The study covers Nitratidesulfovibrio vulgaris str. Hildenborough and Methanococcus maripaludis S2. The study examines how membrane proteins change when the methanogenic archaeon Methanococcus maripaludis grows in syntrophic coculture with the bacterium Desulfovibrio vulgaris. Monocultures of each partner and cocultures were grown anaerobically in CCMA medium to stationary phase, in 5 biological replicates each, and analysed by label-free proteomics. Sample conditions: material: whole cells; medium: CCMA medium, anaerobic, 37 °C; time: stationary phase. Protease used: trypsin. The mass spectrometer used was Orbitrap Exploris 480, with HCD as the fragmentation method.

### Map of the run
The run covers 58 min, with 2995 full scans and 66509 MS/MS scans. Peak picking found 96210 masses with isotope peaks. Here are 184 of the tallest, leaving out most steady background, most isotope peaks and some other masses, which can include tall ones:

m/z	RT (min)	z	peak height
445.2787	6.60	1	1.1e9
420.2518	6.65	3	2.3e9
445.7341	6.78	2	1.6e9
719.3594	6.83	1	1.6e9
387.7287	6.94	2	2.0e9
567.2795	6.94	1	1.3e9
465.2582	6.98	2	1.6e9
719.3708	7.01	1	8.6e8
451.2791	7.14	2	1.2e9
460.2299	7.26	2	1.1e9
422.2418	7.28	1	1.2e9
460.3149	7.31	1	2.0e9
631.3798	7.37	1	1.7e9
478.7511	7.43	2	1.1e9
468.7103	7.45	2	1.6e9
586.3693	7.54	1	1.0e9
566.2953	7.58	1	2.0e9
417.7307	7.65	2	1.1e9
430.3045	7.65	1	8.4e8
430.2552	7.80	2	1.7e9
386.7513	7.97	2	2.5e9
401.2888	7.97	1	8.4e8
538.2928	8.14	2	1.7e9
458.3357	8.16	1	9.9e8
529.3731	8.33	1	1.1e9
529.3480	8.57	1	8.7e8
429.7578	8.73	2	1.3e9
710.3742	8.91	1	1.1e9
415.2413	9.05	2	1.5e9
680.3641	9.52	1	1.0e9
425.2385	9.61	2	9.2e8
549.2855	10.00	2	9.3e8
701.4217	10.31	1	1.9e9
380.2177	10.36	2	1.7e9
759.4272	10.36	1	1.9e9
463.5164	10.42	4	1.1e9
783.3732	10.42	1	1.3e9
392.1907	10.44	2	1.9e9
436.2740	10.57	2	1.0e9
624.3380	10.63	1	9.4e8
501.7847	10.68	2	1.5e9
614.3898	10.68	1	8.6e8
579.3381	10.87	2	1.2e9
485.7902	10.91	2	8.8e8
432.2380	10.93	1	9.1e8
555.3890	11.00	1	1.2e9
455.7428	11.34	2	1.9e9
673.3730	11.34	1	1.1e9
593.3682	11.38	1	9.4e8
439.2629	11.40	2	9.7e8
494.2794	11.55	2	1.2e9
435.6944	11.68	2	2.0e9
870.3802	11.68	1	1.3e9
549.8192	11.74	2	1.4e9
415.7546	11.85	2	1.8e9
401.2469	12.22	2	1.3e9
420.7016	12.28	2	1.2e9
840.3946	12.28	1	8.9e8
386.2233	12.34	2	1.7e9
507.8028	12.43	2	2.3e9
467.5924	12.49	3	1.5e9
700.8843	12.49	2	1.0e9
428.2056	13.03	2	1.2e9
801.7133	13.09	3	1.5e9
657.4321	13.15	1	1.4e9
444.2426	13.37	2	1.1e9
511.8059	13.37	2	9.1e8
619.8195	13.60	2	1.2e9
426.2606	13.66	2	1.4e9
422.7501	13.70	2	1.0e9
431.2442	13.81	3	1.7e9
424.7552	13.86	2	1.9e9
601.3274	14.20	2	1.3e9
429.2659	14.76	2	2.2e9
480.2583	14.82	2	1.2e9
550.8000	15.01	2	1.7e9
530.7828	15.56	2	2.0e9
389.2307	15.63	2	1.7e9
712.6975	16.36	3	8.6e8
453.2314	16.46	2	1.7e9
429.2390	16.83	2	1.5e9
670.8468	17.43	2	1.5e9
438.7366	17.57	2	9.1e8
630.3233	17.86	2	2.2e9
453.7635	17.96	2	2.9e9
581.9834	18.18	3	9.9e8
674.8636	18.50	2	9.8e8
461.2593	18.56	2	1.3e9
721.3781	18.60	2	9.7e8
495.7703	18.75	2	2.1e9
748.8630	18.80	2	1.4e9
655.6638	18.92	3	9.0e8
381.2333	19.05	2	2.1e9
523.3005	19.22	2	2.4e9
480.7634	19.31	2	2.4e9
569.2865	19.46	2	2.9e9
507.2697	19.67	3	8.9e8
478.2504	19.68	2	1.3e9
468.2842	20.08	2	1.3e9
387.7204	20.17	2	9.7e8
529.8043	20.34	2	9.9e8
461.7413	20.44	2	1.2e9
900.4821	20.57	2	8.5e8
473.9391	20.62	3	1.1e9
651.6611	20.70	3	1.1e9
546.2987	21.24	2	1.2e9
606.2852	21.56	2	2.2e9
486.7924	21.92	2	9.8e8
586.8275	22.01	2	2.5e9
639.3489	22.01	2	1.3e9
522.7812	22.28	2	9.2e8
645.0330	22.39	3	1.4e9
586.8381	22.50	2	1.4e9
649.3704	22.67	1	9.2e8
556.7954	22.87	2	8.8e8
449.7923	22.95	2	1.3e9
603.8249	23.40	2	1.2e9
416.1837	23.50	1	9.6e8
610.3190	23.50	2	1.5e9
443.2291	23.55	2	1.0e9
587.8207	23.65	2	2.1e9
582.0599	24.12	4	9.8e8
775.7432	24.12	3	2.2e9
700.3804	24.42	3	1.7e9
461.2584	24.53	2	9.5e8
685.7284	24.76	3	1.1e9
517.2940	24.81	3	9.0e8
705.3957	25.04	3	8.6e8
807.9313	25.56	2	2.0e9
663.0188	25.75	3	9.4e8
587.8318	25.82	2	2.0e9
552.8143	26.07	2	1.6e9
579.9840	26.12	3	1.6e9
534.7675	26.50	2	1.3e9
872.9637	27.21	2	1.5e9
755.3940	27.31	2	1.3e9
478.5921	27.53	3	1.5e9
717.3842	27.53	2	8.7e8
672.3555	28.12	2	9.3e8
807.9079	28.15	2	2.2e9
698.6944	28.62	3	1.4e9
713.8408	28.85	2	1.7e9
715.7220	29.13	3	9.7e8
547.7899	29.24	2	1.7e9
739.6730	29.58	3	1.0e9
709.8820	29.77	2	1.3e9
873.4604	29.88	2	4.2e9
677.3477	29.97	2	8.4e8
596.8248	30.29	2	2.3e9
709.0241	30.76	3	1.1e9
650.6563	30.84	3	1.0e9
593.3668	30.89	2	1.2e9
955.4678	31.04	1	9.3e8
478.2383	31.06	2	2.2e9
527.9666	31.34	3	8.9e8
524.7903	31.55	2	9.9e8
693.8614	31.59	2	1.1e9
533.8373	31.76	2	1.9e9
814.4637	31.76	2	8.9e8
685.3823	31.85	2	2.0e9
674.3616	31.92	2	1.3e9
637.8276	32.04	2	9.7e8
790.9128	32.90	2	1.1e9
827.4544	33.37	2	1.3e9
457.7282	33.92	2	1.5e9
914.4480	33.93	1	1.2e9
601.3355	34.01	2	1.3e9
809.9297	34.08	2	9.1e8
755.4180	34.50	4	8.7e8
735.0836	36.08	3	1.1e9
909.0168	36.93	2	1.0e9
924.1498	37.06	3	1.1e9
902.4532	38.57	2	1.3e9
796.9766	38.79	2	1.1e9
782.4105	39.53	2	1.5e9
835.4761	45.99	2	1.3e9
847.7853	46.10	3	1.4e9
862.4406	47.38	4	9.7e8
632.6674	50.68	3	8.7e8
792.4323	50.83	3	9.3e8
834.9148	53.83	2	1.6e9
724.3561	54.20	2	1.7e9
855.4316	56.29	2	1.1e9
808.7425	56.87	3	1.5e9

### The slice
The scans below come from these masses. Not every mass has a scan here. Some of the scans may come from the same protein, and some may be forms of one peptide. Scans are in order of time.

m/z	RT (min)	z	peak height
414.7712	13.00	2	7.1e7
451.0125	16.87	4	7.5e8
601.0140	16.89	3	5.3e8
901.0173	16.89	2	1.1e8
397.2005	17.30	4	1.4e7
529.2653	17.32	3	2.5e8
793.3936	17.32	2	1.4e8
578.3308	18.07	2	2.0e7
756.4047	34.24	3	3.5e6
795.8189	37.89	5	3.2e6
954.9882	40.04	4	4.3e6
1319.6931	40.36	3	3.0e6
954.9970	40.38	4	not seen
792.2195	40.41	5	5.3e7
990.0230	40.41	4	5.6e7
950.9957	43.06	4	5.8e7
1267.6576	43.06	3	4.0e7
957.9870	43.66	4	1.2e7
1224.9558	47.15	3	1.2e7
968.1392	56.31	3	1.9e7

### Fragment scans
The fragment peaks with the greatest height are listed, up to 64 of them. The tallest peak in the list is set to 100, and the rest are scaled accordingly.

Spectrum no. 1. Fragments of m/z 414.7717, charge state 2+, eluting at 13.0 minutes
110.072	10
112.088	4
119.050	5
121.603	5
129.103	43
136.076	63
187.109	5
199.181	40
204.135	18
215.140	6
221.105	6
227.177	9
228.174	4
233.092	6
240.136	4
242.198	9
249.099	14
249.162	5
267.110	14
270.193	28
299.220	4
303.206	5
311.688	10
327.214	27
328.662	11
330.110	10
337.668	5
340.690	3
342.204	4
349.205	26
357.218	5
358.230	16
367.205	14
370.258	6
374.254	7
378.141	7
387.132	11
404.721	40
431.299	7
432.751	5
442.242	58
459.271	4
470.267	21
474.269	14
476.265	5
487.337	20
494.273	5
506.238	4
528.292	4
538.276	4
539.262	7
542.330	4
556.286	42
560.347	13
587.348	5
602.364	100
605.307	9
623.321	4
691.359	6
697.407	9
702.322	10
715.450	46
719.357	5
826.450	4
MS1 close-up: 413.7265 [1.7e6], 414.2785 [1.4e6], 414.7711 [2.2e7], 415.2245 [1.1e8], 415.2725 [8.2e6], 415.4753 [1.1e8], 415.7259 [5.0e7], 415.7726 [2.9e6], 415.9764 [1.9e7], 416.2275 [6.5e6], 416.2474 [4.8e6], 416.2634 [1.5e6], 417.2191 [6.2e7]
Peak assignments:
y5 602.364
y6 715.450
y1-H2O 129.103
a2 199.181
y4 487.337
y6^2+ 358.230
b2 227.177
y3 374.254
b3 342.204
imm. R-NH3 112.088
Candidate peptides:
- ILDIARK (doubtful, 35%)
Further peaks fit a co-eluting peptide: RLGDNYLEHEKVKG (4+, m/z 415.23): y2 204.135, b2 270.193, y3 303.206, b3 327.214, y4 431.299, b4 442.242, b5 556.286, y5 560.347, y6 697.407, y7 826.450

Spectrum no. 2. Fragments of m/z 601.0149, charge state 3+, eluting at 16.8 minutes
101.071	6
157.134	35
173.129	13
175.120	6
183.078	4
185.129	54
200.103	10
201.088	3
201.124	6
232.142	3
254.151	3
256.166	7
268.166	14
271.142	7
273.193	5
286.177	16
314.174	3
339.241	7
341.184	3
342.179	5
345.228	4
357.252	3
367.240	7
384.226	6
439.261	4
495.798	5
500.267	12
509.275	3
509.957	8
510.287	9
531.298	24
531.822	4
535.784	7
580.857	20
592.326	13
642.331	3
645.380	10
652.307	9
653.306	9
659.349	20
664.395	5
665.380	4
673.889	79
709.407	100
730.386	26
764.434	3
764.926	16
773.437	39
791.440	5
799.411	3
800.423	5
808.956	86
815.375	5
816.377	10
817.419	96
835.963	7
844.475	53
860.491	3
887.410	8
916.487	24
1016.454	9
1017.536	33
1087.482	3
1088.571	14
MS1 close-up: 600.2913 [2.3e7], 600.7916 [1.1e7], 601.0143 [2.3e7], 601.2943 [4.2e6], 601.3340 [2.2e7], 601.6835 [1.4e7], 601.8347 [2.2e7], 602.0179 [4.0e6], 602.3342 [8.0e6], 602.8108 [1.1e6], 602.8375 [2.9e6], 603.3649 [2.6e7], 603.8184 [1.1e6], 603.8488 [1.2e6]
Peak assignments:
y14^2+ 709.407
y16^2+ 808.956
y13^2+ 673.889
b2 185.129
y17^2+ 844.475
y15^2+ 773.437
a2 157.134
y11^2+ 580.857
y15-NH3^2+ 764.926
internal-AQ 200.103
y12^2+ 645.380
internal-AAQ 271.142
b3 256.166
y17-NH3^2+ 835.963
y1 175.120
b4 384.226
imm. Q 101.071
internal-AAQA 342.179
y6 664.395
y9^2+ 495.798
y13-NH3^2+ 665.380
y8^2+ 439.261
y15-H2O^2+ 764.434
y8-NH3 860.491
Candidate peptides:
- IAAQAGEVALGRPHALAR (confident, 99%)
Further peaks fit a co-eluting peptide: IATVSAQGELGR (2+, m/z 601.33): y2 232.142, b3 286.177, y3 345.228, y6 659.349, y7 730.386, y8 817.419, y9 916.487, y10 1017.536, y11 1088.571

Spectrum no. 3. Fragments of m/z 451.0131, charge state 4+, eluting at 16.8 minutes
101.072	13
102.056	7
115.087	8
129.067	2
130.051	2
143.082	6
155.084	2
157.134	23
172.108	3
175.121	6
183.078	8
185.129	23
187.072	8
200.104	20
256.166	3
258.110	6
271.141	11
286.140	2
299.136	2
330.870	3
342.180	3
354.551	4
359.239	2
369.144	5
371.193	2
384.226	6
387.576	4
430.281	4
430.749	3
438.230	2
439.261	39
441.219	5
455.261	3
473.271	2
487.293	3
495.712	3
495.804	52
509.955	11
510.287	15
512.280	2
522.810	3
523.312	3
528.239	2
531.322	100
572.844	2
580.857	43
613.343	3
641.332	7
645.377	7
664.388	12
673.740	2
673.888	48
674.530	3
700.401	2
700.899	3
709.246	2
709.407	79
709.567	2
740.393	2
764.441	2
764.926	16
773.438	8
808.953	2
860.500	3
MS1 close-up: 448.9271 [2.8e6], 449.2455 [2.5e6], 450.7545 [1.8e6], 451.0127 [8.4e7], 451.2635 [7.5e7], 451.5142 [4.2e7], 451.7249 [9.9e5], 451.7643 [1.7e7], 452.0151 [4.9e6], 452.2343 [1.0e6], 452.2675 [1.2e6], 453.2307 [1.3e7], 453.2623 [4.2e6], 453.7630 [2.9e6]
Same neutral mass as scan 2, at another charge and at about the same time. Shared peaks include that scan's y8^2+, y9^2+, y11^2+, y12^2+, y13^2+, y14^2+, y15^2+ and y16^2+.
Peak assignments:
y10^2+ 531.322
y14^2+ 709.407
y9^2+ 495.804
y13^2+ 673.888
y11^2+ 580.857
y8^2+ 439.261
a2 157.134
b2 185.129
internal-AQ 200.104
y15-NH3^2+ 764.926
imm. Q 101.072
y6 664.388
internal-AAQ 271.141
internal-AA-CO 115.087
internal-GE 187.072
y15^2+ 773.438
b7 641.332
y12^2+ 645.377
imm. E 102.056
y1 175.121
b4 384.226
internal-AGE 258.110
internal-AA 143.082
y11^3+ 387.576
y10^3+ 354.551
y4 430.281
internal-AAQA 342.180
y8-NH3 860.500
internal-AQ-CO 172.108
y14-NH3^2+ 700.899
y9^3+ 330.870
y8-NH3^2+ 430.749
y9-NH3^2+ 487.293
b3 256.166
y10-NH3^2+ M+1 523.312
y10-NH3^2+ 522.810
b5 455.261
y16^2+ 808.953
internal-AG 129.067
y14^3+ 473.271
y15-H2O^2+ 764.441
internal-GEV 286.140
b8 740.393
y14-H2O^2+ 700.401
b6 512.280
b5-NH3 438.230
y3 359.239
Candidate peptides:
- IAAQAGEVALGRPHALAR (confident, 99%)

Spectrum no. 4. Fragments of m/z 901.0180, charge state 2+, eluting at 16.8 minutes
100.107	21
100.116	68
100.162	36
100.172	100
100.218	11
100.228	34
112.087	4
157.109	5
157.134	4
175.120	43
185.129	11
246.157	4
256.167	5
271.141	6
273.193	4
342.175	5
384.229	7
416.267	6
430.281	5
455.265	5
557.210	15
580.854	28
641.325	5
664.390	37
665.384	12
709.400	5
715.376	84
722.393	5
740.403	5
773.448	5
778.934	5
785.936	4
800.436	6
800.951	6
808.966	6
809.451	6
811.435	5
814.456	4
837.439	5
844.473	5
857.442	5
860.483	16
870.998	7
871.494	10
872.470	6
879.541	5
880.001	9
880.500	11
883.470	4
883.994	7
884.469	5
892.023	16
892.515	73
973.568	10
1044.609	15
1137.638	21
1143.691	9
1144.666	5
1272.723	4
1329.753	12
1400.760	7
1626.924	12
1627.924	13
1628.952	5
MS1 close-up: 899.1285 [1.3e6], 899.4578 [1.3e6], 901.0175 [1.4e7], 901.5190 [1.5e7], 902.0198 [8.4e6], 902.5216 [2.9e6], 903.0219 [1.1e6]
The same neutral mass as scan 2, at another charge and at about the same time. Recurring here: that scan's b4, y1, y6, y11^2+, y14^2+, y15^2+, y16^2+ and y17^2+.
Peak assignments:
p-NH3^2+ 892.515
y1 175.120
y6 664.390
y11^2+ 580.854
b12 1137.638
y8-NH3 860.483
p-H2O^2+ 892.023
y10-NH3 1044.609
b17 M+1 1627.924
y13-NH3^2+ 665.384
y13-NH3 1329.753
b17 1626.924
b2 185.129
y9-NH3 973.568
y11-NH3 1143.691
y14-NH3 1400.760
b4 384.229
internal-AAQ 271.141
y16-NH3^2+ 800.436
y16^2+ 808.966
y15^2+ 773.448
b8 740.403
y4 430.281
b3 256.167
b7 641.325
y1-H2O 157.109
b5 455.265
y14^2+ 709.400
b8-H2O 722.393
y17^2+ 844.473
b9 811.435
imm. R-NH3 112.087
y2 246.157
y12-NH3 1272.723
a2 157.134
Candidate peptides:
- IAAQAGEVALGRPHALAR (confident, 99%)

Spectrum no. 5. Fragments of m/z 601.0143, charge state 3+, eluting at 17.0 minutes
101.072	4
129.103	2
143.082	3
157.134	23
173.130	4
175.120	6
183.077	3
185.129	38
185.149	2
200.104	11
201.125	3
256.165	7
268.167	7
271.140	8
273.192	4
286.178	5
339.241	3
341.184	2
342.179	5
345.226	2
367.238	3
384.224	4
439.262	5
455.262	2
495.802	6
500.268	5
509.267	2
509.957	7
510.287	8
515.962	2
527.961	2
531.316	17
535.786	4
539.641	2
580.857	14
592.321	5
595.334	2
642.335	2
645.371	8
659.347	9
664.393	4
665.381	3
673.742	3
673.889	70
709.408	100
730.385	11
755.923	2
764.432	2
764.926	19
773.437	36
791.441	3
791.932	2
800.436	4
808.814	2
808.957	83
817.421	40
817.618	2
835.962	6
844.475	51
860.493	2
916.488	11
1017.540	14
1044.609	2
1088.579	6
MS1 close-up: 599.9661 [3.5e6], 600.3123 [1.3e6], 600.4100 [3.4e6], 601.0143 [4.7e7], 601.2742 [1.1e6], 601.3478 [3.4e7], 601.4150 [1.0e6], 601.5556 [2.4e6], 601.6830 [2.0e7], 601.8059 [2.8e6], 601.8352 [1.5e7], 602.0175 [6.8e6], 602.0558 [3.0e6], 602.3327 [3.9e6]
Same neutral mass as scan 4, at another charge and at about the same time. Shared peaks include scan 4's b5, y1, y6, y11^2+, y14^2+, y15^2+, y16^2+ and y17^2+.
Peak assignments:
y14^2+ 709.408
y16^2+ 808.957
y13^2+ 673.889
y17^2+ 844.475
b2 185.129
y15^2+ 773.437
a2 157.134
y15-NH3^2+ 764.926
y11^2+ 580.857
internal-AQ 200.104
internal-AAQ 271.140
b3 256.165
y17-NH3^2+ 835.962
y9^2+ 495.802
y1 175.120
internal-AAQA 342.179
y8^2+ 439.262
y6 664.393
imm. Q 101.072
b4 384.224
y16-NH3^2+ 800.436
y13-NH3^2+ 665.381
internal-AA 143.082
y15-H2O^2+ 764.432
y10-NH3 1044.609
y15^3+ 515.962
b5 455.262
y8-NH3 860.493
y16^3+ 539.641
p-NH3^3+ 595.334
Candidate peptides:
- IAAQAGEVALGRPHALAR (confident, 99%)
Further peaks fit a co-eluting peptide: IATVSAQGELGR (2+, m/z 601.33): b3 286.178, y3 345.226, y6 659.347, y7 730.385, y8 817.421, y9 916.488, y10 1017.540, y11 1088.579

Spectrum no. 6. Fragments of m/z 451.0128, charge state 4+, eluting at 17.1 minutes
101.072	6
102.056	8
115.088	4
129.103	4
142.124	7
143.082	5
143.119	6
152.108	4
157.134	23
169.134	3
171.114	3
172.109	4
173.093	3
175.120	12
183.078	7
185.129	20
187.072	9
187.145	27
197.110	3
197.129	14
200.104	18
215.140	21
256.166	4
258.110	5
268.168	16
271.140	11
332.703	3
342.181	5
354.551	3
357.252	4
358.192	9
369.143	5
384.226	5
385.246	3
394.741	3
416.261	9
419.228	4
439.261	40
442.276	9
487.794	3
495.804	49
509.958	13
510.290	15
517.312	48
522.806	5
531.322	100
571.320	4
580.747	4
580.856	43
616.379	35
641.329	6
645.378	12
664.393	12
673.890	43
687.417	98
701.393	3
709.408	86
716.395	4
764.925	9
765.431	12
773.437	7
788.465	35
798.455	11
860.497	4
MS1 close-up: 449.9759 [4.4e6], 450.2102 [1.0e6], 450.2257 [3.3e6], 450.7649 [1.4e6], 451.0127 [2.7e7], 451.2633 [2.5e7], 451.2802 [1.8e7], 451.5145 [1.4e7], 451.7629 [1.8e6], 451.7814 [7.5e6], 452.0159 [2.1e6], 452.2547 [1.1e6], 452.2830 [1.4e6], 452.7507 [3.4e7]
The same neutral mass as scan 4, in a different charge state and at about the same time. Shared peaks include that scan's b3, b4, b7, y1, y6, y11^2+, y14^2+ and y15^2+.
Peak assignments:
y10^2+ 531.322
y14^2+ 709.408
y9^2+ 495.804
y13^2+ 673.890
y11^2+ 580.856
y8^2+ 439.261
a2 157.134
b2 185.129
internal-AQ 200.104
y15-NH3^2+ M+1 765.431
y12^2+ 645.378
y6 664.393
y1 175.120
internal-AAQ 271.140
internal-GE 187.072
y15-NH3^2+ 764.925
imm. E 102.056
y15^2+ 773.437
imm. Q 101.072
internal-VA-CO 143.119
b7 641.329
internal-AA 143.082
internal-AAQA 342.181
internal-AGE 258.110
y10-NH3^2+ 522.806
b4 384.226
internal-AA-CO 115.088
y8-NH3 860.497
b3 256.166
internal-AQ-CO 172.109
y10^3+ 354.551
y6^2+ 332.703
internal-VA 171.114
Candidate peptides:
- IAAQAGEVALGRPHALAR (confident, 99%)
Further peaks fit a co-eluting peptide: LTAVTLQR (2+, m/z 451.28): b2 215.140, b4 385.246, y3 416.261, y4 517.312, y5 616.379, y6 687.417, y7 788.465

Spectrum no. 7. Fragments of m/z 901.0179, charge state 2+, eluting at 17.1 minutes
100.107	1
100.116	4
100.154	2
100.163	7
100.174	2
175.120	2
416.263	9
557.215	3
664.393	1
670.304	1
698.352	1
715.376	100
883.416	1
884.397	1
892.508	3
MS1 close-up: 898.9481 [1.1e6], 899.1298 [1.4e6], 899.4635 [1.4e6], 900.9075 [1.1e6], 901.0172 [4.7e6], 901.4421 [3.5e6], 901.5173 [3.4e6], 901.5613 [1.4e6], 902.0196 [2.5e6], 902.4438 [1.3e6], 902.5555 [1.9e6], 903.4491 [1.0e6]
Peak assignments:
p-NH3^2+ 892.508
y1 175.120
y6 664.393
Candidate peptides:
- IAAQAGEVALGRPHALAR (tentative, 60%)

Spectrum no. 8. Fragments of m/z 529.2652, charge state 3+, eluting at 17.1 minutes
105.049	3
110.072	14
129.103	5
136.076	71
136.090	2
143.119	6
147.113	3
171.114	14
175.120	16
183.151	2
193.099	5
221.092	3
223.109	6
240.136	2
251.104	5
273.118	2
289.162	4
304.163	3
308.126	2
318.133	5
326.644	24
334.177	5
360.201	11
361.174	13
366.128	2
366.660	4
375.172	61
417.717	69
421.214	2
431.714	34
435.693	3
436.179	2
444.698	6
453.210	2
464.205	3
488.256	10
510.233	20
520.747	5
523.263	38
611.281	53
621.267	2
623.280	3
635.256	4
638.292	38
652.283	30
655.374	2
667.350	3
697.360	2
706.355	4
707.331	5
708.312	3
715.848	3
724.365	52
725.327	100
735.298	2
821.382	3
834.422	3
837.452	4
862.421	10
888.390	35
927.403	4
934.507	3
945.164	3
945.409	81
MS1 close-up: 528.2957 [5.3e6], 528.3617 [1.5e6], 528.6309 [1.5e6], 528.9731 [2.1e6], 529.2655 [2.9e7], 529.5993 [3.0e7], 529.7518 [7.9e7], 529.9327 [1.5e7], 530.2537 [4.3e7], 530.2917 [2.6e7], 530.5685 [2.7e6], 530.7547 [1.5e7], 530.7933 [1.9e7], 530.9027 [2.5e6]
Peak assignments:
imm. Y 136.076
b6^2+ 375.172
y5 611.281
y6 724.365
p-H2O^3+ 523.263
b7^2+ 431.714
b5 652.283
b5^2+ 326.644
y4 510.233
y1 175.120
imm. H 110.072
b8^2+ 488.256
b7 862.421
b5-NH3^2+ 318.133
internal-GY-CO 193.099
b6-NH3^2+ 366.660
y7 837.452
b5-NH3 635.256
y6-H2O 706.355
y11^2+ 667.350
y8 934.507
internal-GY 221.092
a7 834.422
y2-NH3 273.118
y3 453.210
Candidate peptides:
- HDRENPLLTGYDR (confident, 99%)

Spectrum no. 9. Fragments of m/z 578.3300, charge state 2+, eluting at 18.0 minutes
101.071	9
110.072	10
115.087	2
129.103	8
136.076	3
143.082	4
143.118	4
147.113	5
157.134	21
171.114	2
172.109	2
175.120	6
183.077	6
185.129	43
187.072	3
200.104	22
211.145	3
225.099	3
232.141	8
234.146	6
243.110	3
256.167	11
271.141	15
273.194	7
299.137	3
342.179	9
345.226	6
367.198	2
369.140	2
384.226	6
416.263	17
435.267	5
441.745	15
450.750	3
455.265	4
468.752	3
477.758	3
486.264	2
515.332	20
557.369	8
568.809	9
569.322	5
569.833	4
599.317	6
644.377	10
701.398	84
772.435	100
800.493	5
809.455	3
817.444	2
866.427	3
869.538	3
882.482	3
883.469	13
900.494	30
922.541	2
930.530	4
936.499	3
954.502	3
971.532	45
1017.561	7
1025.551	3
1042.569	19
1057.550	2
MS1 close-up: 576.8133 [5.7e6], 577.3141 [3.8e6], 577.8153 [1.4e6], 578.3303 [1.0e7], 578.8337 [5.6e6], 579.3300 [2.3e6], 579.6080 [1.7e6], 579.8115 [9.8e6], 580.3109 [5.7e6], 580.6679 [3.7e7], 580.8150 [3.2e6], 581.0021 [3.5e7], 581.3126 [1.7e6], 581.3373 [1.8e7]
Relative to scan 5, the neutral mass is about 645.38 Da lighter. Recurring here: scan 5's b2, b3, b4, b5 and y1. Shifted by that mass, divided by the ion's charge: that scan's y15^2+ to 450.750 (y9^2+ here), y16^2+ to 486.264 (y10^2+ here).
Peak assignments:
y8 772.435
y7 701.398
y10 971.532
b2 185.129
y9 900.494
internal-AQ 200.104
a2 157.134
y5 515.332
y11 1042.569
y4 416.263
y9-H2O^2+ 441.745
internal-AAQ 271.141
y9-NH3 883.469
b3 256.167
y6 644.377
imm. Q 101.071
internal-AAQA 342.179
y2 232.141
b4 384.226
y3 345.226
y1 175.120
p-H2O^2+ 569.322
b5 455.265
internal-AA 143.082
internal-VA-CO 143.118
y9^2+ 450.750
y10-NH3^2+ 477.758
y10-NH3 954.502
y9-H2O 882.482
y11-NH3 1025.551
internal-GE 187.072
internal-AA-CO 115.087
internal-VA 171.114
internal-AQ-CO 172.109
y10^2+ 486.264
b4-NH3 367.198
Candidate peptides:
- IAAQAGEVALGR (confident, 99%)

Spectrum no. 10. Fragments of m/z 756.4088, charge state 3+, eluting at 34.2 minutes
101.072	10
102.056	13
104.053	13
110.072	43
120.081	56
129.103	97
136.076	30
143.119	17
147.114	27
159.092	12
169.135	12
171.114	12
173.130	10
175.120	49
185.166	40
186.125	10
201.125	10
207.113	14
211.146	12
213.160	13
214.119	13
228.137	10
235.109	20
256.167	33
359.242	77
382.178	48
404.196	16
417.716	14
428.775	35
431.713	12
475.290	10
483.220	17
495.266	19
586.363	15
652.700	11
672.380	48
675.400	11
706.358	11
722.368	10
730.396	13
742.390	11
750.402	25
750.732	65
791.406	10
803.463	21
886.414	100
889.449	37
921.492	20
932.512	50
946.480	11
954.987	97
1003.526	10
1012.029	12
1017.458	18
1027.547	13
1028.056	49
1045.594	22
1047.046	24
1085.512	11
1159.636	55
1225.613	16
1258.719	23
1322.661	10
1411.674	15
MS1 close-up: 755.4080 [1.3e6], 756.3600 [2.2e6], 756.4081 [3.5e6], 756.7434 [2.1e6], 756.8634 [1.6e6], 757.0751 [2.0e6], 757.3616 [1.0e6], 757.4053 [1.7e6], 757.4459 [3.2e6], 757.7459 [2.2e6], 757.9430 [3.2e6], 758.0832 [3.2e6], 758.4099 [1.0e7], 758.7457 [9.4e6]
Peak assignments:
b16^2+ 954.987
y3 359.242
p-NH3^3+ 750.732
y1 175.120
y17^3+ 672.380
imm. H 110.072
y7^2+ 428.775
imm. Y 136.076
p-H2O^3+ 750.402
b18^2+ 1047.046
y16-NH3^2+ 921.492
b12 1411.674
imm. E 102.056
b7^2+ 431.713
b16-NH3^2+ 946.480
Candidate peptides:
- HDRENPLLTGYDRILDIAR (tentative, 60%)

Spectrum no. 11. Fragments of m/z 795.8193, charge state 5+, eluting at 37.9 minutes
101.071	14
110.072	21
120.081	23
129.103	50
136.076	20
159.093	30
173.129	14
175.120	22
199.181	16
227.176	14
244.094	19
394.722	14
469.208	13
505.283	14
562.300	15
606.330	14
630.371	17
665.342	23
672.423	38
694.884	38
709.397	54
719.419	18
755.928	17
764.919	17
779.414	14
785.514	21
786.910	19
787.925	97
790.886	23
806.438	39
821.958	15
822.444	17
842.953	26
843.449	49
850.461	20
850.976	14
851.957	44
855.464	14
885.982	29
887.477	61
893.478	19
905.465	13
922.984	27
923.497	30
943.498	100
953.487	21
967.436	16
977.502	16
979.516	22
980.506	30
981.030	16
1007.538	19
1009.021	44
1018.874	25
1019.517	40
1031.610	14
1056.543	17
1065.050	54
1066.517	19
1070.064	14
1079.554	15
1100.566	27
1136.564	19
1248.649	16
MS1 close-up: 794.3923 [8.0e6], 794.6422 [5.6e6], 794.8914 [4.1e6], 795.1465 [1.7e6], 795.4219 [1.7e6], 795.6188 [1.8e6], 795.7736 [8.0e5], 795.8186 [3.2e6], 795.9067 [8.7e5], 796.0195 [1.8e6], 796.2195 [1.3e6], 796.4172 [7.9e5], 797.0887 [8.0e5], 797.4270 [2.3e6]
Peak assignments:
b19^2+ 943.498
y13^2+ 787.925
y15^2+ 887.477
b22^2+ 1065.050
b13^2+ 709.397
y14-NH3^2+ 843.449
y18^2+ 1009.021
y14^2+ 851.957
b7 806.438
y12^2+ 694.884
y6 672.423
y17^2+ 980.506
imm. W 159.093
b18^2+ 885.982
b23^2+ 1100.566
y16^2+ 922.984
y14-H2O^2+ 842.953
y1 175.120
y7 785.514
imm. Y 136.076
b17^2+ 850.461
internal-GAD 244.094
b21^2+ 1007.538
b6 719.419
y13-CH4SO^2+ 755.928
y11^2+ 630.371
y31^3+ 1056.543
b16^2+ 821.958
b4 505.283
imm. Q 101.071
b7-H2O^2+ 394.722
y9 1031.610
y13-NH3^2+ 779.414
b5 606.330
internal-PGAGAD 469.208
b27^3+ 905.465
Candidate peptides:
- KYNVTLSLGDGLRPGAGADAGDAAQWEEVM(+15.99)VLGQLAKR isolated at M+2 (confident, 99%)

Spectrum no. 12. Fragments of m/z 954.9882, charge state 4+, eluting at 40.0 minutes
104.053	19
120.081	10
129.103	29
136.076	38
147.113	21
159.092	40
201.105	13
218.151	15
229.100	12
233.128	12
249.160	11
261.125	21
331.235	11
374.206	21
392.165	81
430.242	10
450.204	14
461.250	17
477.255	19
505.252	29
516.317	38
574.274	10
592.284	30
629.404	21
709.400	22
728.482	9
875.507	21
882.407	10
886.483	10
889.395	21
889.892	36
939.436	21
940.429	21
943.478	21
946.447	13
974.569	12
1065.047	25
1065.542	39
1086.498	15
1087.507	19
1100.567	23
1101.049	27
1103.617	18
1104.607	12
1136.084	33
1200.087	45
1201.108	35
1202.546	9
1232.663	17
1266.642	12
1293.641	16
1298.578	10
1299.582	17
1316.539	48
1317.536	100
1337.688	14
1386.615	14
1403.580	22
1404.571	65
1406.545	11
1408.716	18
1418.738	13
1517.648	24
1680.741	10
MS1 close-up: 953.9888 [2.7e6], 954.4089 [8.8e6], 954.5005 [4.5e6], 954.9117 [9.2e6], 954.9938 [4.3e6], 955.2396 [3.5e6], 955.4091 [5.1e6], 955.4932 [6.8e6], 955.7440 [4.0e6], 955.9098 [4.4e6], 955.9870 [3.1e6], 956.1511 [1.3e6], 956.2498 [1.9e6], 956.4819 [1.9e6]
Peak assignments:
b25^2+ 1200.087
imm. W 159.092
b22^2+ M+1 1065.542
imm. Y 136.076
y5 516.317
b24^2+ 1136.084
y1-H2O 129.103
b22^2+ 1065.047
b23^2+ 1100.567
b13^2+ 709.400
y1 147.113
y6 629.404
b19^2+ 943.478
y8 875.507
imm. M 104.053
y10 1103.617
y11 1232.663
y2 218.151
y12 1418.738
y9 974.569
y3 331.235
y7 728.482
Candidate peptides:
- KYNVTLSLGDGLRPGAGADAGDAAQWEEVM(+15.99)VLGQLAK (fairly confident, 90%)

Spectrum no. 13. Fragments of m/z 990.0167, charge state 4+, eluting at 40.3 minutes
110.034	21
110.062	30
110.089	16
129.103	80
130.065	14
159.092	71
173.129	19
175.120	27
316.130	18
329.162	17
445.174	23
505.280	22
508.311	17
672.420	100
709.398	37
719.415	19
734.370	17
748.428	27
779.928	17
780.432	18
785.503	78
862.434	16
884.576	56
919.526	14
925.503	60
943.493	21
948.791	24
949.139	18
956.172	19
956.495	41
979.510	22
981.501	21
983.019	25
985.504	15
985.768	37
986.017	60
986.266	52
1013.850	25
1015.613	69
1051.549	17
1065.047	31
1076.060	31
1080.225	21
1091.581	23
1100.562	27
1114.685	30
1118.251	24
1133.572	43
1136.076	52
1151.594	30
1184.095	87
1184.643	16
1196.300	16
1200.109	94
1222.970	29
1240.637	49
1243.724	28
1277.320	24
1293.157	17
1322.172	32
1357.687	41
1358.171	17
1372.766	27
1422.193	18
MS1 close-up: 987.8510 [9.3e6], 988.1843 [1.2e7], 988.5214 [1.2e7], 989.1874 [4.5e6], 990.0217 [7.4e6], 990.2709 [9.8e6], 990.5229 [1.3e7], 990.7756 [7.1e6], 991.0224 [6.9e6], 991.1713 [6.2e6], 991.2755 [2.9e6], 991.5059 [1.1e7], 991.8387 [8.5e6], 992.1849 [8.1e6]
Relative to scan 12, this peptide measures about 140.11 Da heavier. The peaks in common include scan 12's b13^2+, b19^2+, b22^2+, b23^2+, b24^2+ and b25^2+. Shifted by that mass: scan 12's y8 to 1015.613 (y9 here), y9 to 1114.685 (y10 here), y10 to 1243.724 (y11 here), y11 to 1372.766 (y12 here).
Peak assignments:
y6 672.420
b25^2+ 1200.109
y7 785.503
imm. W 159.092
y9 1015.613
p-NH3^4+ M+1 986.017
y8 884.576
b24^2+ 1136.076
p-NH3^4+ M+2 986.266
b27^2+ 1357.687
p-NH3^4+ 985.768
b13^2+ 709.398
b22^2+ 1065.047
y34^3+ 1151.594
y10 1114.685
y11 1243.724
y12 1372.766
y1 175.120
b23^2+ 1100.562
internal-WEE 445.174
b10 1091.581
b4 505.280
b19^2+ 943.493
b29^3+ 981.501
y32^3+ 1080.225
y28^3+ 956.172
b6 719.415
y13^2+ M+1 780.432
b28^2+ 1422.193
internal-WE 316.130
b26^2+ 1293.157
y13^2+ 779.928
y9^2+ 508.311
b26^3+ 862.434
p-H2O^4+ 985.504
b8 919.526
Candidate peptides:
- KYNVTLSLGDGLRPGAGADAGDAAQWEEVMVLGQLAKR (fairly confident, 90%)

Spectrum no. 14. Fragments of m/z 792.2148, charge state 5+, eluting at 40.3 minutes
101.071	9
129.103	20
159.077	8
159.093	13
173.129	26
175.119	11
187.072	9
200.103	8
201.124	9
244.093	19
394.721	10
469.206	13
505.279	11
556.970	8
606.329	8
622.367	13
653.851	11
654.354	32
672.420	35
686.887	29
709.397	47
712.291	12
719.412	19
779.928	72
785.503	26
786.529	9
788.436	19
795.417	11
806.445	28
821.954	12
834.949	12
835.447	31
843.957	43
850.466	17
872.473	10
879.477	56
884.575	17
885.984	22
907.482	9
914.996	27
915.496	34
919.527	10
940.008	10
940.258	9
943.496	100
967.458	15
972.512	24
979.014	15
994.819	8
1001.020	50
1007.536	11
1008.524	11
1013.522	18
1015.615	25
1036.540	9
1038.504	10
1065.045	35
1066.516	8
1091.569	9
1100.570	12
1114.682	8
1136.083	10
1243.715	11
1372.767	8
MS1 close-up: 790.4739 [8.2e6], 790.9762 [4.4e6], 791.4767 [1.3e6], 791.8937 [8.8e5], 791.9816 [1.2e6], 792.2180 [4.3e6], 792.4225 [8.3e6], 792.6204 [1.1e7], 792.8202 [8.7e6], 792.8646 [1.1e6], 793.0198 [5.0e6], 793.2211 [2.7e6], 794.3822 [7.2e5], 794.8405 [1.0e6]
Same neutral mass as scan 13, at another charge and at about the same time. Recurring here: scan 13's y6, y7, y8, y9, y10, y11, y12 and y13^2+.
Peak assignments:
b19^2+ 943.496
y13^2+ 779.928
y15^2+ 879.477
y18^2+ 1001.020
b13^2+ 709.397
y14^2+ 843.957
y6 672.420
b22^2+ 1065.045
y16^2+ M+1 915.496
y14-NH3^2+ 835.447
y12^2+ 686.887
b7 806.445
y16^2+ 914.996
internal-VT-CO 173.129
y7 785.503
y9 1015.615
y17^2+ 972.512
b18^2+ 885.984
internal-GAD 244.093
b7-H2O 788.436
b6 719.412
y30^3+ 1013.522
y8 884.575
b17^2+ 850.466
b20^2+ 979.014
y11^2+ 622.367
imm. W 159.093
internal-PGAGAD 469.206
b23^2+ 1100.570
b16^2+ 821.954
y14-H2O^2+ 834.949
y11 1243.715
b21^2+ 1007.536
y1 175.119
b4 505.279
b8 919.527
b7-H2O^2+ 394.721
b24^2+ 1136.083
internal-VT 201.124
imm. Q 101.071
y19^2+ 1036.540
b10 1091.569
internal-AD 187.072
b5 606.329
y12 1372.767
y10 1114.682
internal-AQ 200.103
internal-AD-CO 159.077
Candidate peptides:
- KYNVTLSLGDGLRPGAGADAGDAAQWEEVMVLGQLAKR (confident, 99%)

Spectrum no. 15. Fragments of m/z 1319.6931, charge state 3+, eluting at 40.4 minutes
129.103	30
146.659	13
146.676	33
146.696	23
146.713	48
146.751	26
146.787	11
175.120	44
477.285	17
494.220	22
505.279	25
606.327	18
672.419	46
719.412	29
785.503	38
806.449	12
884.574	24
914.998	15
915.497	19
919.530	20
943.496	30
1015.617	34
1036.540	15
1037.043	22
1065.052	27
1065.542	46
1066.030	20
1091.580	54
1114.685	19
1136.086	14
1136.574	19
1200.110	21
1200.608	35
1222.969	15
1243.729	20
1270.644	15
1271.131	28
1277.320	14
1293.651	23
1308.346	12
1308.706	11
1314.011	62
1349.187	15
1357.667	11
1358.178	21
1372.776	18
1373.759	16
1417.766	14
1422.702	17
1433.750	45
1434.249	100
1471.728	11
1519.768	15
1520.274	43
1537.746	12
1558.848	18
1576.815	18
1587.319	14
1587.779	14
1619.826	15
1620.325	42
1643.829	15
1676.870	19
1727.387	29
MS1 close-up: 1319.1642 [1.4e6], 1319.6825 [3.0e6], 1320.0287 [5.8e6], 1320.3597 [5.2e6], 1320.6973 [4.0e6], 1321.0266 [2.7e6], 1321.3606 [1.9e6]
Same neutral mass as scan 13, at another charge and at about the same time. Shared peaks include that scan's y1, y6, y7, y8, y9, y10, y11 and y12.
Peak assignments:
y28^2+ M+1 1434.249
p-NH3^3+ 1314.011
b10 1091.580
y6 672.419
y28^2+ 1433.750
y1 175.120
y30^2+ M+1 1520.274
y32^2+ M+1 1620.325
y7 785.503
b25^2+ M+1 1200.608
y9 1015.617
b19^2+ 943.496
b6 719.412
b22^2+ 1065.052
b4 505.279
y8 884.574
y19^2+ M+1 1037.043
b25^2+ 1200.110
b27^2+ M+1 1358.178
y11 1243.729
b8 919.530
y10 1114.685
y16^2+ M+1 915.497
b5 606.327
y13 1558.848
y12 1372.776
a4 477.285
y25^2+ 1270.644
y30^2+ 1519.768
y16^2+ 914.998
y32^2+ 1619.826
y19^2+ 1036.540
b24^2+ 1136.086
b7 806.449
b29^2+ 1471.728
b27^2+ 1357.667
Candidate peptides:
- KYNVTLSLGDGLRPGAGADAGDAAQWEEVMVLGQLAKR (confident, 99%)

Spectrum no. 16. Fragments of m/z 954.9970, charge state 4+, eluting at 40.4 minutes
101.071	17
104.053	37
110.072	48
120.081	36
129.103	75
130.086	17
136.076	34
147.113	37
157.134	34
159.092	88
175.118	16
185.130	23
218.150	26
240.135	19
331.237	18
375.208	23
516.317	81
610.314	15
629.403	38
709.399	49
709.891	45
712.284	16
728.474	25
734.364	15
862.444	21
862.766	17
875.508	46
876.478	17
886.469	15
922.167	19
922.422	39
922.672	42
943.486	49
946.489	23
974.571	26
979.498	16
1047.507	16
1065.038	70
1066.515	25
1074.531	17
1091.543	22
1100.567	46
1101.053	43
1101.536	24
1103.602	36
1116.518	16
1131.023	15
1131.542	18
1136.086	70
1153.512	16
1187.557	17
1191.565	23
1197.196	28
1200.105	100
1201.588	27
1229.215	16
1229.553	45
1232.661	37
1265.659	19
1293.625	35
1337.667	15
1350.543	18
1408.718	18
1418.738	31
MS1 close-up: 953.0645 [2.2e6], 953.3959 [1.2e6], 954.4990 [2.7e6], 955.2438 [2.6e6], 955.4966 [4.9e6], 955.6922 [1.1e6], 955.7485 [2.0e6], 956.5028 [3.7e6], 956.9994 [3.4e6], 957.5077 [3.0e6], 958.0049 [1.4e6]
The same precursor as scan 12 and at about the same time. Shared peaks include that scan's y5, y6, y7, y8, y9, y10, y11 and y12.
Peak assignments:
b25^2+ 1200.105
imm. W 159.092
y5 516.317
y1-H2O 129.103
b22^2+ 1065.038
b24^2+ 1136.086
b19^2+ 943.486
b13^2+ 709.399
b23^2+ 1100.567
y8 875.508
y6 629.403
y1 147.113
y11 1232.661
imm. M 104.053
y10 1103.602
internal-LA-CO 157.134
imm. Y 136.076
y12 1418.738
y2 218.150
y9 974.571
y7 728.474
y24-H2O^2+ 1191.565
internal-LA 185.130
b23-H2O^2+ 1091.543
b26^3+ 862.444
y3 331.237
b10-NH3 1074.531
y1-NH3 130.086
imm. Q 101.071
Candidate peptides:
- KYNVTLSLGDGLRPGAGADAGDAAQWEEVM(+15.99)VLGQLAK (fairly confident, 90%)

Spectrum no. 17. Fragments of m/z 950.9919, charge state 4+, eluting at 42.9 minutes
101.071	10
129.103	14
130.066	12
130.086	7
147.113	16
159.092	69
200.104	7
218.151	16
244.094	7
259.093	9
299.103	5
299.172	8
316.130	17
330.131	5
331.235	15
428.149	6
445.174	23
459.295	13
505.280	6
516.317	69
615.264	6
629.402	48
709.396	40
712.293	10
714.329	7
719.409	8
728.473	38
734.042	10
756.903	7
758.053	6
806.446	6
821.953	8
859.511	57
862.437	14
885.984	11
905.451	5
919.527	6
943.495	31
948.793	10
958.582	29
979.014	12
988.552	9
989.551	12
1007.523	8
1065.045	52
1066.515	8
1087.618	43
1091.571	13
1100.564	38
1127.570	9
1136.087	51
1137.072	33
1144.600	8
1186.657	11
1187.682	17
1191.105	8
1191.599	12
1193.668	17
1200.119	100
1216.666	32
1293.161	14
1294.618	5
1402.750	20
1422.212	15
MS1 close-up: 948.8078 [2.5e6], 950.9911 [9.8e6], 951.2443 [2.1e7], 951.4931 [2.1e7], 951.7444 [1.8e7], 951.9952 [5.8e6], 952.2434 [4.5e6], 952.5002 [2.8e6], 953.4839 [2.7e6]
Compared with scan 12, this peptide measures about 15.99 Da lighter. Shared peaks include scan 12's b23^2+, b24^2+, y1, y2, y3, y5, y6 and y7. Shifted by that mass: scan 12's y8 to 859.511, y9 to 958.582, y10 to 1087.618, y11 to 1216.666, y12 to 1402.750.
Peak assignments:
b25^2+ 1200.119
imm. W 159.092
y5 516.317
y8 859.511
b22^2+ 1065.045
b24^2+ 1136.087
y6 629.402
y10 1087.618
b13^2+ 709.396
y7 728.473
b23^2+ 1100.564
y11 1216.666
b19^2+ 943.495
y9 958.582
internal-WEE 445.174
y12 1402.750
internal-WE 316.130
y2 218.151
y1 147.113
y3 331.235
b26^2+ 1293.161
b26^3+ 862.437
y1-H2O 129.103
y4 459.295
b10 1091.571
b25-NH3^2+ 1191.599
b20^2+ 979.014
b18^2+ 885.984
imm. Q 101.071
b23^3+ 734.042
b24-NH3^2+ 1127.570
internal-EE 259.093
b16^2+ 821.953
internal-LGQ 299.172
b6 719.409
b21^2+ 1007.523
b25-H2O^2+ 1191.105
y13-H2O^2+ 756.903
internal-GAD 244.094
internal-AQ 200.104
y1-NH3 130.086
b8 919.527
b4 505.280
b7 806.446
b27^3+ 905.451
Candidate peptides:
- KYNVTLSLGDGLRPGAGADAGDAAQWEEVMVLGQLAK (confident, 99%)

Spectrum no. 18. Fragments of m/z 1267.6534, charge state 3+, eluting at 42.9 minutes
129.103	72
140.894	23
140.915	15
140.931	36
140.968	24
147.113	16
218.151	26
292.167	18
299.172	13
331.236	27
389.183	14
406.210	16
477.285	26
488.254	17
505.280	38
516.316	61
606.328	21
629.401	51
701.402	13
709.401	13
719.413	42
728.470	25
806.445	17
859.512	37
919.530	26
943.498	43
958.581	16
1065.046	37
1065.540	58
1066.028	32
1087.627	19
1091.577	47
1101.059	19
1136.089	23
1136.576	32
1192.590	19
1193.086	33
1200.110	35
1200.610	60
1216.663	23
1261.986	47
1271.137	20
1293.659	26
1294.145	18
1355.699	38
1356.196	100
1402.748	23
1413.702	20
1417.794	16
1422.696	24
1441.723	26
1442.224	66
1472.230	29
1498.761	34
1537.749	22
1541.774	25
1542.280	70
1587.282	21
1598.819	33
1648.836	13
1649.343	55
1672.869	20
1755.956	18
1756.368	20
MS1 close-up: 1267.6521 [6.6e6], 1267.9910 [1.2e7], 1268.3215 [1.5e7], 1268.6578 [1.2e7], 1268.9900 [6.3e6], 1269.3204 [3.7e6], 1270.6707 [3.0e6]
The same neutral mass as scan 17, in a different charge state and at about the same time. Shared peaks include that scan's y5, y6, y7, y8, y9, y10, y11 and y12.
Peak assignments:
y27^2+ M+1 1356.196
y1-H2O 129.103
y31^2+ M+1 1542.280
y29^2+ M+1 1442.224
y5 516.316
b25^2+ M+1 1200.610
b22^2+ M+1 1065.540
y6 629.401
b10 1091.577
p-NH3^3+ 1261.986
b19^2+ 943.498
b6 719.413
b4 505.280
y27^2+ 1355.699
b22^2+ 1065.046
y8 859.512
b25^2+ 1200.110
y24^2+ M+1 1193.086
y3 331.236
b8 919.530
y2 218.151
a4 477.285
y29^2+ 1441.723
y7 728.470
y31^2+ 1541.774
y11 1216.663
y12 1402.748
b5 606.328
y15 1672.869
y24^2+ 1192.590
y10 1087.627
b2 292.167
b7 806.445
b4-NH3 488.254
y1 147.113
y9 958.581
b13 1417.794
b3 406.210
b3-NH3 389.183
b13^2+ 709.401
internal-LGQ 299.172
b6-H2O 701.402
y33^2+ 1648.836
Candidate peptides:
- KYNVTLSLGDGLRPGAGADAGDAAQWEEVMVLGQLAK (confident, 99%)

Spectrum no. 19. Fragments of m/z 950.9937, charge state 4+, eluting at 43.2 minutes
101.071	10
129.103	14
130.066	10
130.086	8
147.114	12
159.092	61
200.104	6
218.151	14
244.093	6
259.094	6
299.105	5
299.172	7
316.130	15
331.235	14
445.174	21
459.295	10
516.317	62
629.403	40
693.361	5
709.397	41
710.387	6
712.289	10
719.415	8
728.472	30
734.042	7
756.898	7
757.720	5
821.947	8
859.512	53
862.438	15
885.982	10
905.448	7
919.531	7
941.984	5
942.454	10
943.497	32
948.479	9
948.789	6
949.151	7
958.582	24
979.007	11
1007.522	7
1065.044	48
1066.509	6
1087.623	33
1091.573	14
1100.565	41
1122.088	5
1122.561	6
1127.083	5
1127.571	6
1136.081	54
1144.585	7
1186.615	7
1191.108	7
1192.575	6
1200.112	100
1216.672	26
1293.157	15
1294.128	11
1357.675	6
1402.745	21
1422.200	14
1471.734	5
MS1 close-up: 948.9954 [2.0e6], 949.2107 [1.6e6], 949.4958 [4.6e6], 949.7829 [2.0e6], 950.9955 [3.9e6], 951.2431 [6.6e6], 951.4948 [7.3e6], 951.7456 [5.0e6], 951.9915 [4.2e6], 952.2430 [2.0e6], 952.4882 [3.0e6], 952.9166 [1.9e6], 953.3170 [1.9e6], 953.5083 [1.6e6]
Same precursor as scan 17 and at about the same time. Recurring here: scan 17's y5, y6, y7, y8, y9, y10, y11 and y12.
Peak assignments:
b25^2+ 1200.112
y5 516.317
imm. W 159.092
b24^2+ 1136.081
y8 859.512
b22^2+ 1065.044
b23^2+ 1100.565
b13^2+ 709.397
y6 629.403
y10 1087.623
b19^2+ 943.497
y7 728.472
y11 1216.672
y9 958.582
y12 1402.745
internal-WEE 445.174
b26^3+ 862.438
b26^2+ 1293.157
internal-WE 316.130
b28^2+ 1422.200
y3 331.235
y2 218.151
y1-H2O 129.103
b10 1091.573
y1 147.114
b20^2+ 979.007
b18^2+ 885.982
y4 459.295
imm. Q 101.071
b28^3+ 948.479
b16^2+ 821.947
b6 719.415
y1-NH3 130.086
b27^3+ 905.448
b23^3+ 734.042
b25-H2O^2+ 1191.108
b8 919.531
internal-LGQ 299.172
b21^2+ 1007.522
y13-H2O^2+ 756.898
internal-GAD 244.093
b27^2+ 1357.675
internal-EE 259.094
y24^2+ 1192.575
b24-NH3^2+ 1127.571
internal-AQ 200.104
b24-H2O^2+ 1127.083
b24^3+ 757.720
y12-NH3^2+ 693.361
b29^2+ 1471.734
Candidate peptides:
- KYNVTLSLGDGLRPGAGADAGDAAQWEEVMVLGQLAK (confident, 99%)

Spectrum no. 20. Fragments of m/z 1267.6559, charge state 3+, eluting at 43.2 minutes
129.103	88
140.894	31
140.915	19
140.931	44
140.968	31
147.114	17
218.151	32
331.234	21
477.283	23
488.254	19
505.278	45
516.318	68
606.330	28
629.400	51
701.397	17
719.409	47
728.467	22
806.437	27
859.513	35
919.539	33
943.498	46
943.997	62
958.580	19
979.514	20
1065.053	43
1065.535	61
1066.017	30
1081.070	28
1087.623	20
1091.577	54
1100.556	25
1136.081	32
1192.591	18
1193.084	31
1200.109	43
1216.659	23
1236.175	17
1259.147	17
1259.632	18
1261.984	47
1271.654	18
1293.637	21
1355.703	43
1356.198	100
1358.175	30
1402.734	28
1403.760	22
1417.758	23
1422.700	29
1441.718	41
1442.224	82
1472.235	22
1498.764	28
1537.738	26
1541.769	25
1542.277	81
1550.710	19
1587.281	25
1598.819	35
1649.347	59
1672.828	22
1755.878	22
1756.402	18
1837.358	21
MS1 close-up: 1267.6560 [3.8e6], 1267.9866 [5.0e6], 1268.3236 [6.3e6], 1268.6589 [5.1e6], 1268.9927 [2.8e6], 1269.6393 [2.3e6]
The same neutral mass as scan 19, at another charge and at about the same time. The peaks in common include scan 19's y6, y7, y8, y9, y10, y11, y12 and y24^2+.
Peak assignments:
y27^2+ M+1 1356.198
y1-H2O 129.103
y29^2+ M+1 1442.224
y31^2+ M+1 1542.277
y5 516.318
b19^2+ M+1 943.997
b10 1091.577
y6 629.400
p-NH3^3+ 1261.984
b6 719.409
b19^2+ 943.498
b4 505.278
b22^2+ 1065.053
y27^2+ 1355.703
b25^2+ 1200.109
y29^2+ 1441.718
y8 859.513
b8 919.539
y2 218.151
b24^2+ 1136.081
y24^2+ M+1 1193.084
y12 1402.734
b5 606.330
b7 806.437
b23^2+ 1100.556
y31^2+ 1541.769
a4 477.283
y11 1216.659
y7 728.467
y3 331.234
y10 1087.623
b4-NH3 488.254
y9 958.580
y24^2+ 1192.591
b6-H2O 701.397
y1 147.114
Candidate peptides:
- KYNVTLSLGDGLRPGAGADAGDAAQWEEVMVLGQLAK (confident, 99%)

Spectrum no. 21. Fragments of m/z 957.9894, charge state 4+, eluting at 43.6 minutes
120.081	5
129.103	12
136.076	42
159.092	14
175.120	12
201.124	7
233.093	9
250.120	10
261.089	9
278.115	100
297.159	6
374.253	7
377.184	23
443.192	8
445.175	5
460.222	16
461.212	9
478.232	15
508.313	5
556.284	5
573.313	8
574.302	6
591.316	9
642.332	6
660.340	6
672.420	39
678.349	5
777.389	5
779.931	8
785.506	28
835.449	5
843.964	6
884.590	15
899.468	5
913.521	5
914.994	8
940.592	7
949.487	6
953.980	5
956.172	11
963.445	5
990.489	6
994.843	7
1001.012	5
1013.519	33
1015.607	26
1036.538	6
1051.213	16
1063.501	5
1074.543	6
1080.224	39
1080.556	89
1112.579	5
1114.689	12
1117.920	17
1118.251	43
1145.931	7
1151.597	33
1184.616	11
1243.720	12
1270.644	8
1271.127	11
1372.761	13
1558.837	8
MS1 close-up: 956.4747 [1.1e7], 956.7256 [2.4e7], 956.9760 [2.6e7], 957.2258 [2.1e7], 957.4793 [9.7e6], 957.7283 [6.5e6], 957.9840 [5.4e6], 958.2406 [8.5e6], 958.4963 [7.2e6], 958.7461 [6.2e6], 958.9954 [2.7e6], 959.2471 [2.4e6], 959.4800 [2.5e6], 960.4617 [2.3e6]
Compared with scan 14, the neutral mass is about 128.11 Da lighter. Recurring here: scan 14's y11, y12, y13^2+, y14^2+, y16^2+, y18^2+, y19^2+ and y30^3+. Shifted by that mass: scan 14's b5 to 478.232 (b4 here), b6 to 591.316 (b5 here), b7 to 678.349 (b6 here).
Peak assignments:
b2 278.115
y32^3+ M+1 1080.556
y33^3+ M+1 1118.251
imm. Y 136.076
y32^3+ 1080.224
y6 672.420
y30^3+ 1013.519
y34^3+ 1151.597
y7 785.506
y9 1015.607
b3 377.184
y33^3+ 1117.920
y31^3+ 1051.213
b4-H2O 460.222
b4 478.232
y8 884.590
imm. W 159.092
y12 1372.761
y11 1243.720
y1 175.120
y10 1114.689
y35^3+ 1184.616
y28^3+ 956.172
a2 250.120
b2-NH3 261.089
b4-NH3 461.212
b5 591.316
y13^2+ 779.931
y13 1558.837
y25^2+ 1270.644
y16^2+ 914.994
b5-H2O 573.313
y3 374.253
internal-VT 201.124
b6-H2O 660.340
y19^2+ 1036.538
b5-NH3 574.302
y14^2+ 843.964
b23-NH3^2+ 1063.501
y14-NH3^2+ 835.449
y26^3+ 899.468
y9^2+ 508.313
internal-WEE 445.175
y18^2+ 1001.012
b6 678.349
Candidate peptides:
- YNVTLSLGDGLRPGAGADAGDAAQWEEVMVLGQLAKR (fairly confident, 90%)

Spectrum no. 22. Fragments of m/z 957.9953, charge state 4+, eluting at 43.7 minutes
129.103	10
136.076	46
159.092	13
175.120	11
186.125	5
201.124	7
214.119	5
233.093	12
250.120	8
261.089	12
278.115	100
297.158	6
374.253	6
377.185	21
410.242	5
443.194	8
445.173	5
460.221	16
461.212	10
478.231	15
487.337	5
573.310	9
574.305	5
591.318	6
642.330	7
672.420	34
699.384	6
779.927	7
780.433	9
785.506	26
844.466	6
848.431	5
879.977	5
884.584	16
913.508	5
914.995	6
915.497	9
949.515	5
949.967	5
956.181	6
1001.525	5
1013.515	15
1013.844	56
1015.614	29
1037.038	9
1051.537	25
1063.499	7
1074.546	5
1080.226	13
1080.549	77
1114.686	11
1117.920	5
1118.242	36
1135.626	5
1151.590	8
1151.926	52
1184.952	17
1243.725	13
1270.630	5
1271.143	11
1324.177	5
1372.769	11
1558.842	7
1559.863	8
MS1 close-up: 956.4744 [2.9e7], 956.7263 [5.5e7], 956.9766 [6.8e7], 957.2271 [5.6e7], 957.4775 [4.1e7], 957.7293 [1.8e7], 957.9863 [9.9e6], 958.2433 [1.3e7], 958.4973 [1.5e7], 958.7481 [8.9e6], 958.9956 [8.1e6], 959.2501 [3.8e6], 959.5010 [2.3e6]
The same precursor as scan 21 and at about the same time. The peaks in common include that scan's y13, y13^2+, y16^2+, y25^2+, y30^3+, y32^3+, y33^3+ and y34^3+.
Peak assignments:
b2 278.115
imm. Y 136.076
y6 672.420
y9 1015.614
y7 785.506
b3 377.185
b4-H2O 460.221
y30^3+ 1013.515
b4 478.231
y32^3+ 1080.226
y11 1243.725
imm. W 159.092
b2-NH3 261.089
y10 1114.686
y1 175.120
y12 1372.769
b5-H2O 573.310
y16^2+ M+1 915.497
y13^2+ M+1 780.433
y34^3+ 1151.590
a2 250.120
y13^2+ 779.927
internal-VT 201.124
y13 1558.842
y16^2+ 914.995
y3 374.253
b5 591.318
internal-NV-CO 186.125
y4 487.337
y25^2+ 1270.630
internal-WEE 445.173
y33^3+ 1117.920
internal-NV 214.119
Candidate peptides:
- YNVTLSLGDGLRPGAGADAGDAAQWEEVMVLGQLAKR (confident, 99%)

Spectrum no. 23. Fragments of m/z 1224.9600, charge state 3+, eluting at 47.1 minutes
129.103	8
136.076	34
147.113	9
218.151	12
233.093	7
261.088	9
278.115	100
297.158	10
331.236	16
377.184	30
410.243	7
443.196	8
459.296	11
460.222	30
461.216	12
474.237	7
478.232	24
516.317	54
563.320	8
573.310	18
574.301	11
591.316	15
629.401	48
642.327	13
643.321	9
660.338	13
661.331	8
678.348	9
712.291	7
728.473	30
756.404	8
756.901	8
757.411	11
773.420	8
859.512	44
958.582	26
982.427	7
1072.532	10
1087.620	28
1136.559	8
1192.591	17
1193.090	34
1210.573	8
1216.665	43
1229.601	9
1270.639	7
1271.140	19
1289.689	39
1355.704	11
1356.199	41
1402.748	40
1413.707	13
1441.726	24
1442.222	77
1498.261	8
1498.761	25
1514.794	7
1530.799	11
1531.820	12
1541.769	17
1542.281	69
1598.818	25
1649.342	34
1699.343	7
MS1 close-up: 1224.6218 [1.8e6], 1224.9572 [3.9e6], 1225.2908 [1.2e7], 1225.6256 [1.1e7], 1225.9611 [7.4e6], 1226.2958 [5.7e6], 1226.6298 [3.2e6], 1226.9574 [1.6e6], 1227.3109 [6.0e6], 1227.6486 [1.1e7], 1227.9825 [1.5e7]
Compared with scan 18, the neutral mass is about 128.08 Da lighter. Recurring here: scan 18's y9, y10, y11, y12, y24^2+, y27^2+, y29^2+ and y31^2+. Shifted by that mass: that scan's b13 to 1289.689 (b12 here).
Peak assignments:
b2 278.115
y29^2+ M+1 1442.222
y5 516.317
y6 629.401
y8 859.512
y11 1216.665
y12 1402.748
b12 1289.689
y24^2+ M+1 1193.090
imm. Y 136.076
y7 728.473
b3 377.184
b4-H2O 460.222
y10 1087.620
y9 958.582
y30^2+ M+1 1498.761
b4 478.232
y29^2+ 1441.726
y25^2+ M+1 1271.140
b5-H2O 573.310
y31^2+ 1541.769
y24^2+ 1192.591
y3 331.236
b5 591.316
b6-H2O 660.338
y2 218.151
y27^2+ 1355.704
y13 1530.799
y4 459.296
b6 678.348
b2-NH3 261.088
y1 147.113
y13-H2O^2+ 756.901
y30^2+ 1498.261
b7-H2O 773.420
y1-H2O 129.103
a5 563.320
b15 1514.794
y25^2+ 1270.639
Candidate peptides:
- YNVTLSLGDGLRPGAGADAGDAAQWEEVMVLGQLAK (confident, 99%)

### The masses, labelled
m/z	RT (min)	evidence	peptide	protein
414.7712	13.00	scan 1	ILDIARK (only a guess)	thiC, if the peptide is right
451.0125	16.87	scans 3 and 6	IAAQAGEVALGRPHALAR	thiC
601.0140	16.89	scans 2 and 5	IAAQAGEVALGRPHALAR	thiC
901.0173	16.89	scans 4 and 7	IAAQAGEVALGRPHALAR	thiC
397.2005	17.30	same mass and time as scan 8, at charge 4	HDRENPLLTGYDR	thiC
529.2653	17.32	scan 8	HDRENPLLTGYDR	thiC
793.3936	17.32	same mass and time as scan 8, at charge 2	HDRENPLLTGYDR	thiC
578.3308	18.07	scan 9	IAAQAGEVALGR	thiC
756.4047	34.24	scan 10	HDRENPLLTGYDRILDIAR (uncertain)	thiC, if the peptide is right
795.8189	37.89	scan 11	KYNVTLSLGDGLRPGAGADAGDAAQWEEVM(+15.99)VLGQLAKR isolated at M+2	thiC
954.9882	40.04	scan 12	KYNVTLSLGDGLRPGAGADAGDAAQWEEVM(+15.99)VLGQLAK	thiC
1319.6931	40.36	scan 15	KYNVTLSLGDGLRPGAGADAGDAAQWEEVMVLGQLAKR	thiC
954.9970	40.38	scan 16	KYNVTLSLGDGLRPGAGADAGDAAQWEEVM(+15.99)VLGQLAK	thiC
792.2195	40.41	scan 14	KYNVTLSLGDGLRPGAGADAGDAAQWEEVMVLGQLAKR	thiC
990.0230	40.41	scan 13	KYNVTLSLGDGLRPGAGADAGDAAQWEEVMVLGQLAKR	thiC
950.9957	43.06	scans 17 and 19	KYNVTLSLGDGLRPGAGADAGDAAQWEEVMVLGQLAK	thiC
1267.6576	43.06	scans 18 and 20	KYNVTLSLGDGLRPGAGADAGDAAQWEEVMVLGQLAK	thiC
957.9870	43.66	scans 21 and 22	YNVTLSLGDGLRPGAGADAGDAAQWEEVMVLGQLAKR	thiC
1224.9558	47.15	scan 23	YNVTLSLGDGLRPGAGADAGDAAQWEEVMVLGQLAK	thiC
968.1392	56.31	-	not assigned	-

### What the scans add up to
- Scans 2, 3, 4, 5, 6, 8, 9, 11, 12, 13, 14, 15, 16, 17, 18, 19, 20, 21, 22 and 23: 7 peptides of Phosphomethylpyrimidine synthase (thiC, Q72C73, Nitratidesulfovibrio vulgaris). These scans cover residues 200-212, 219-256 and 353-370 of its 429 residues. Scans 1, 7 and 10 may belong here too.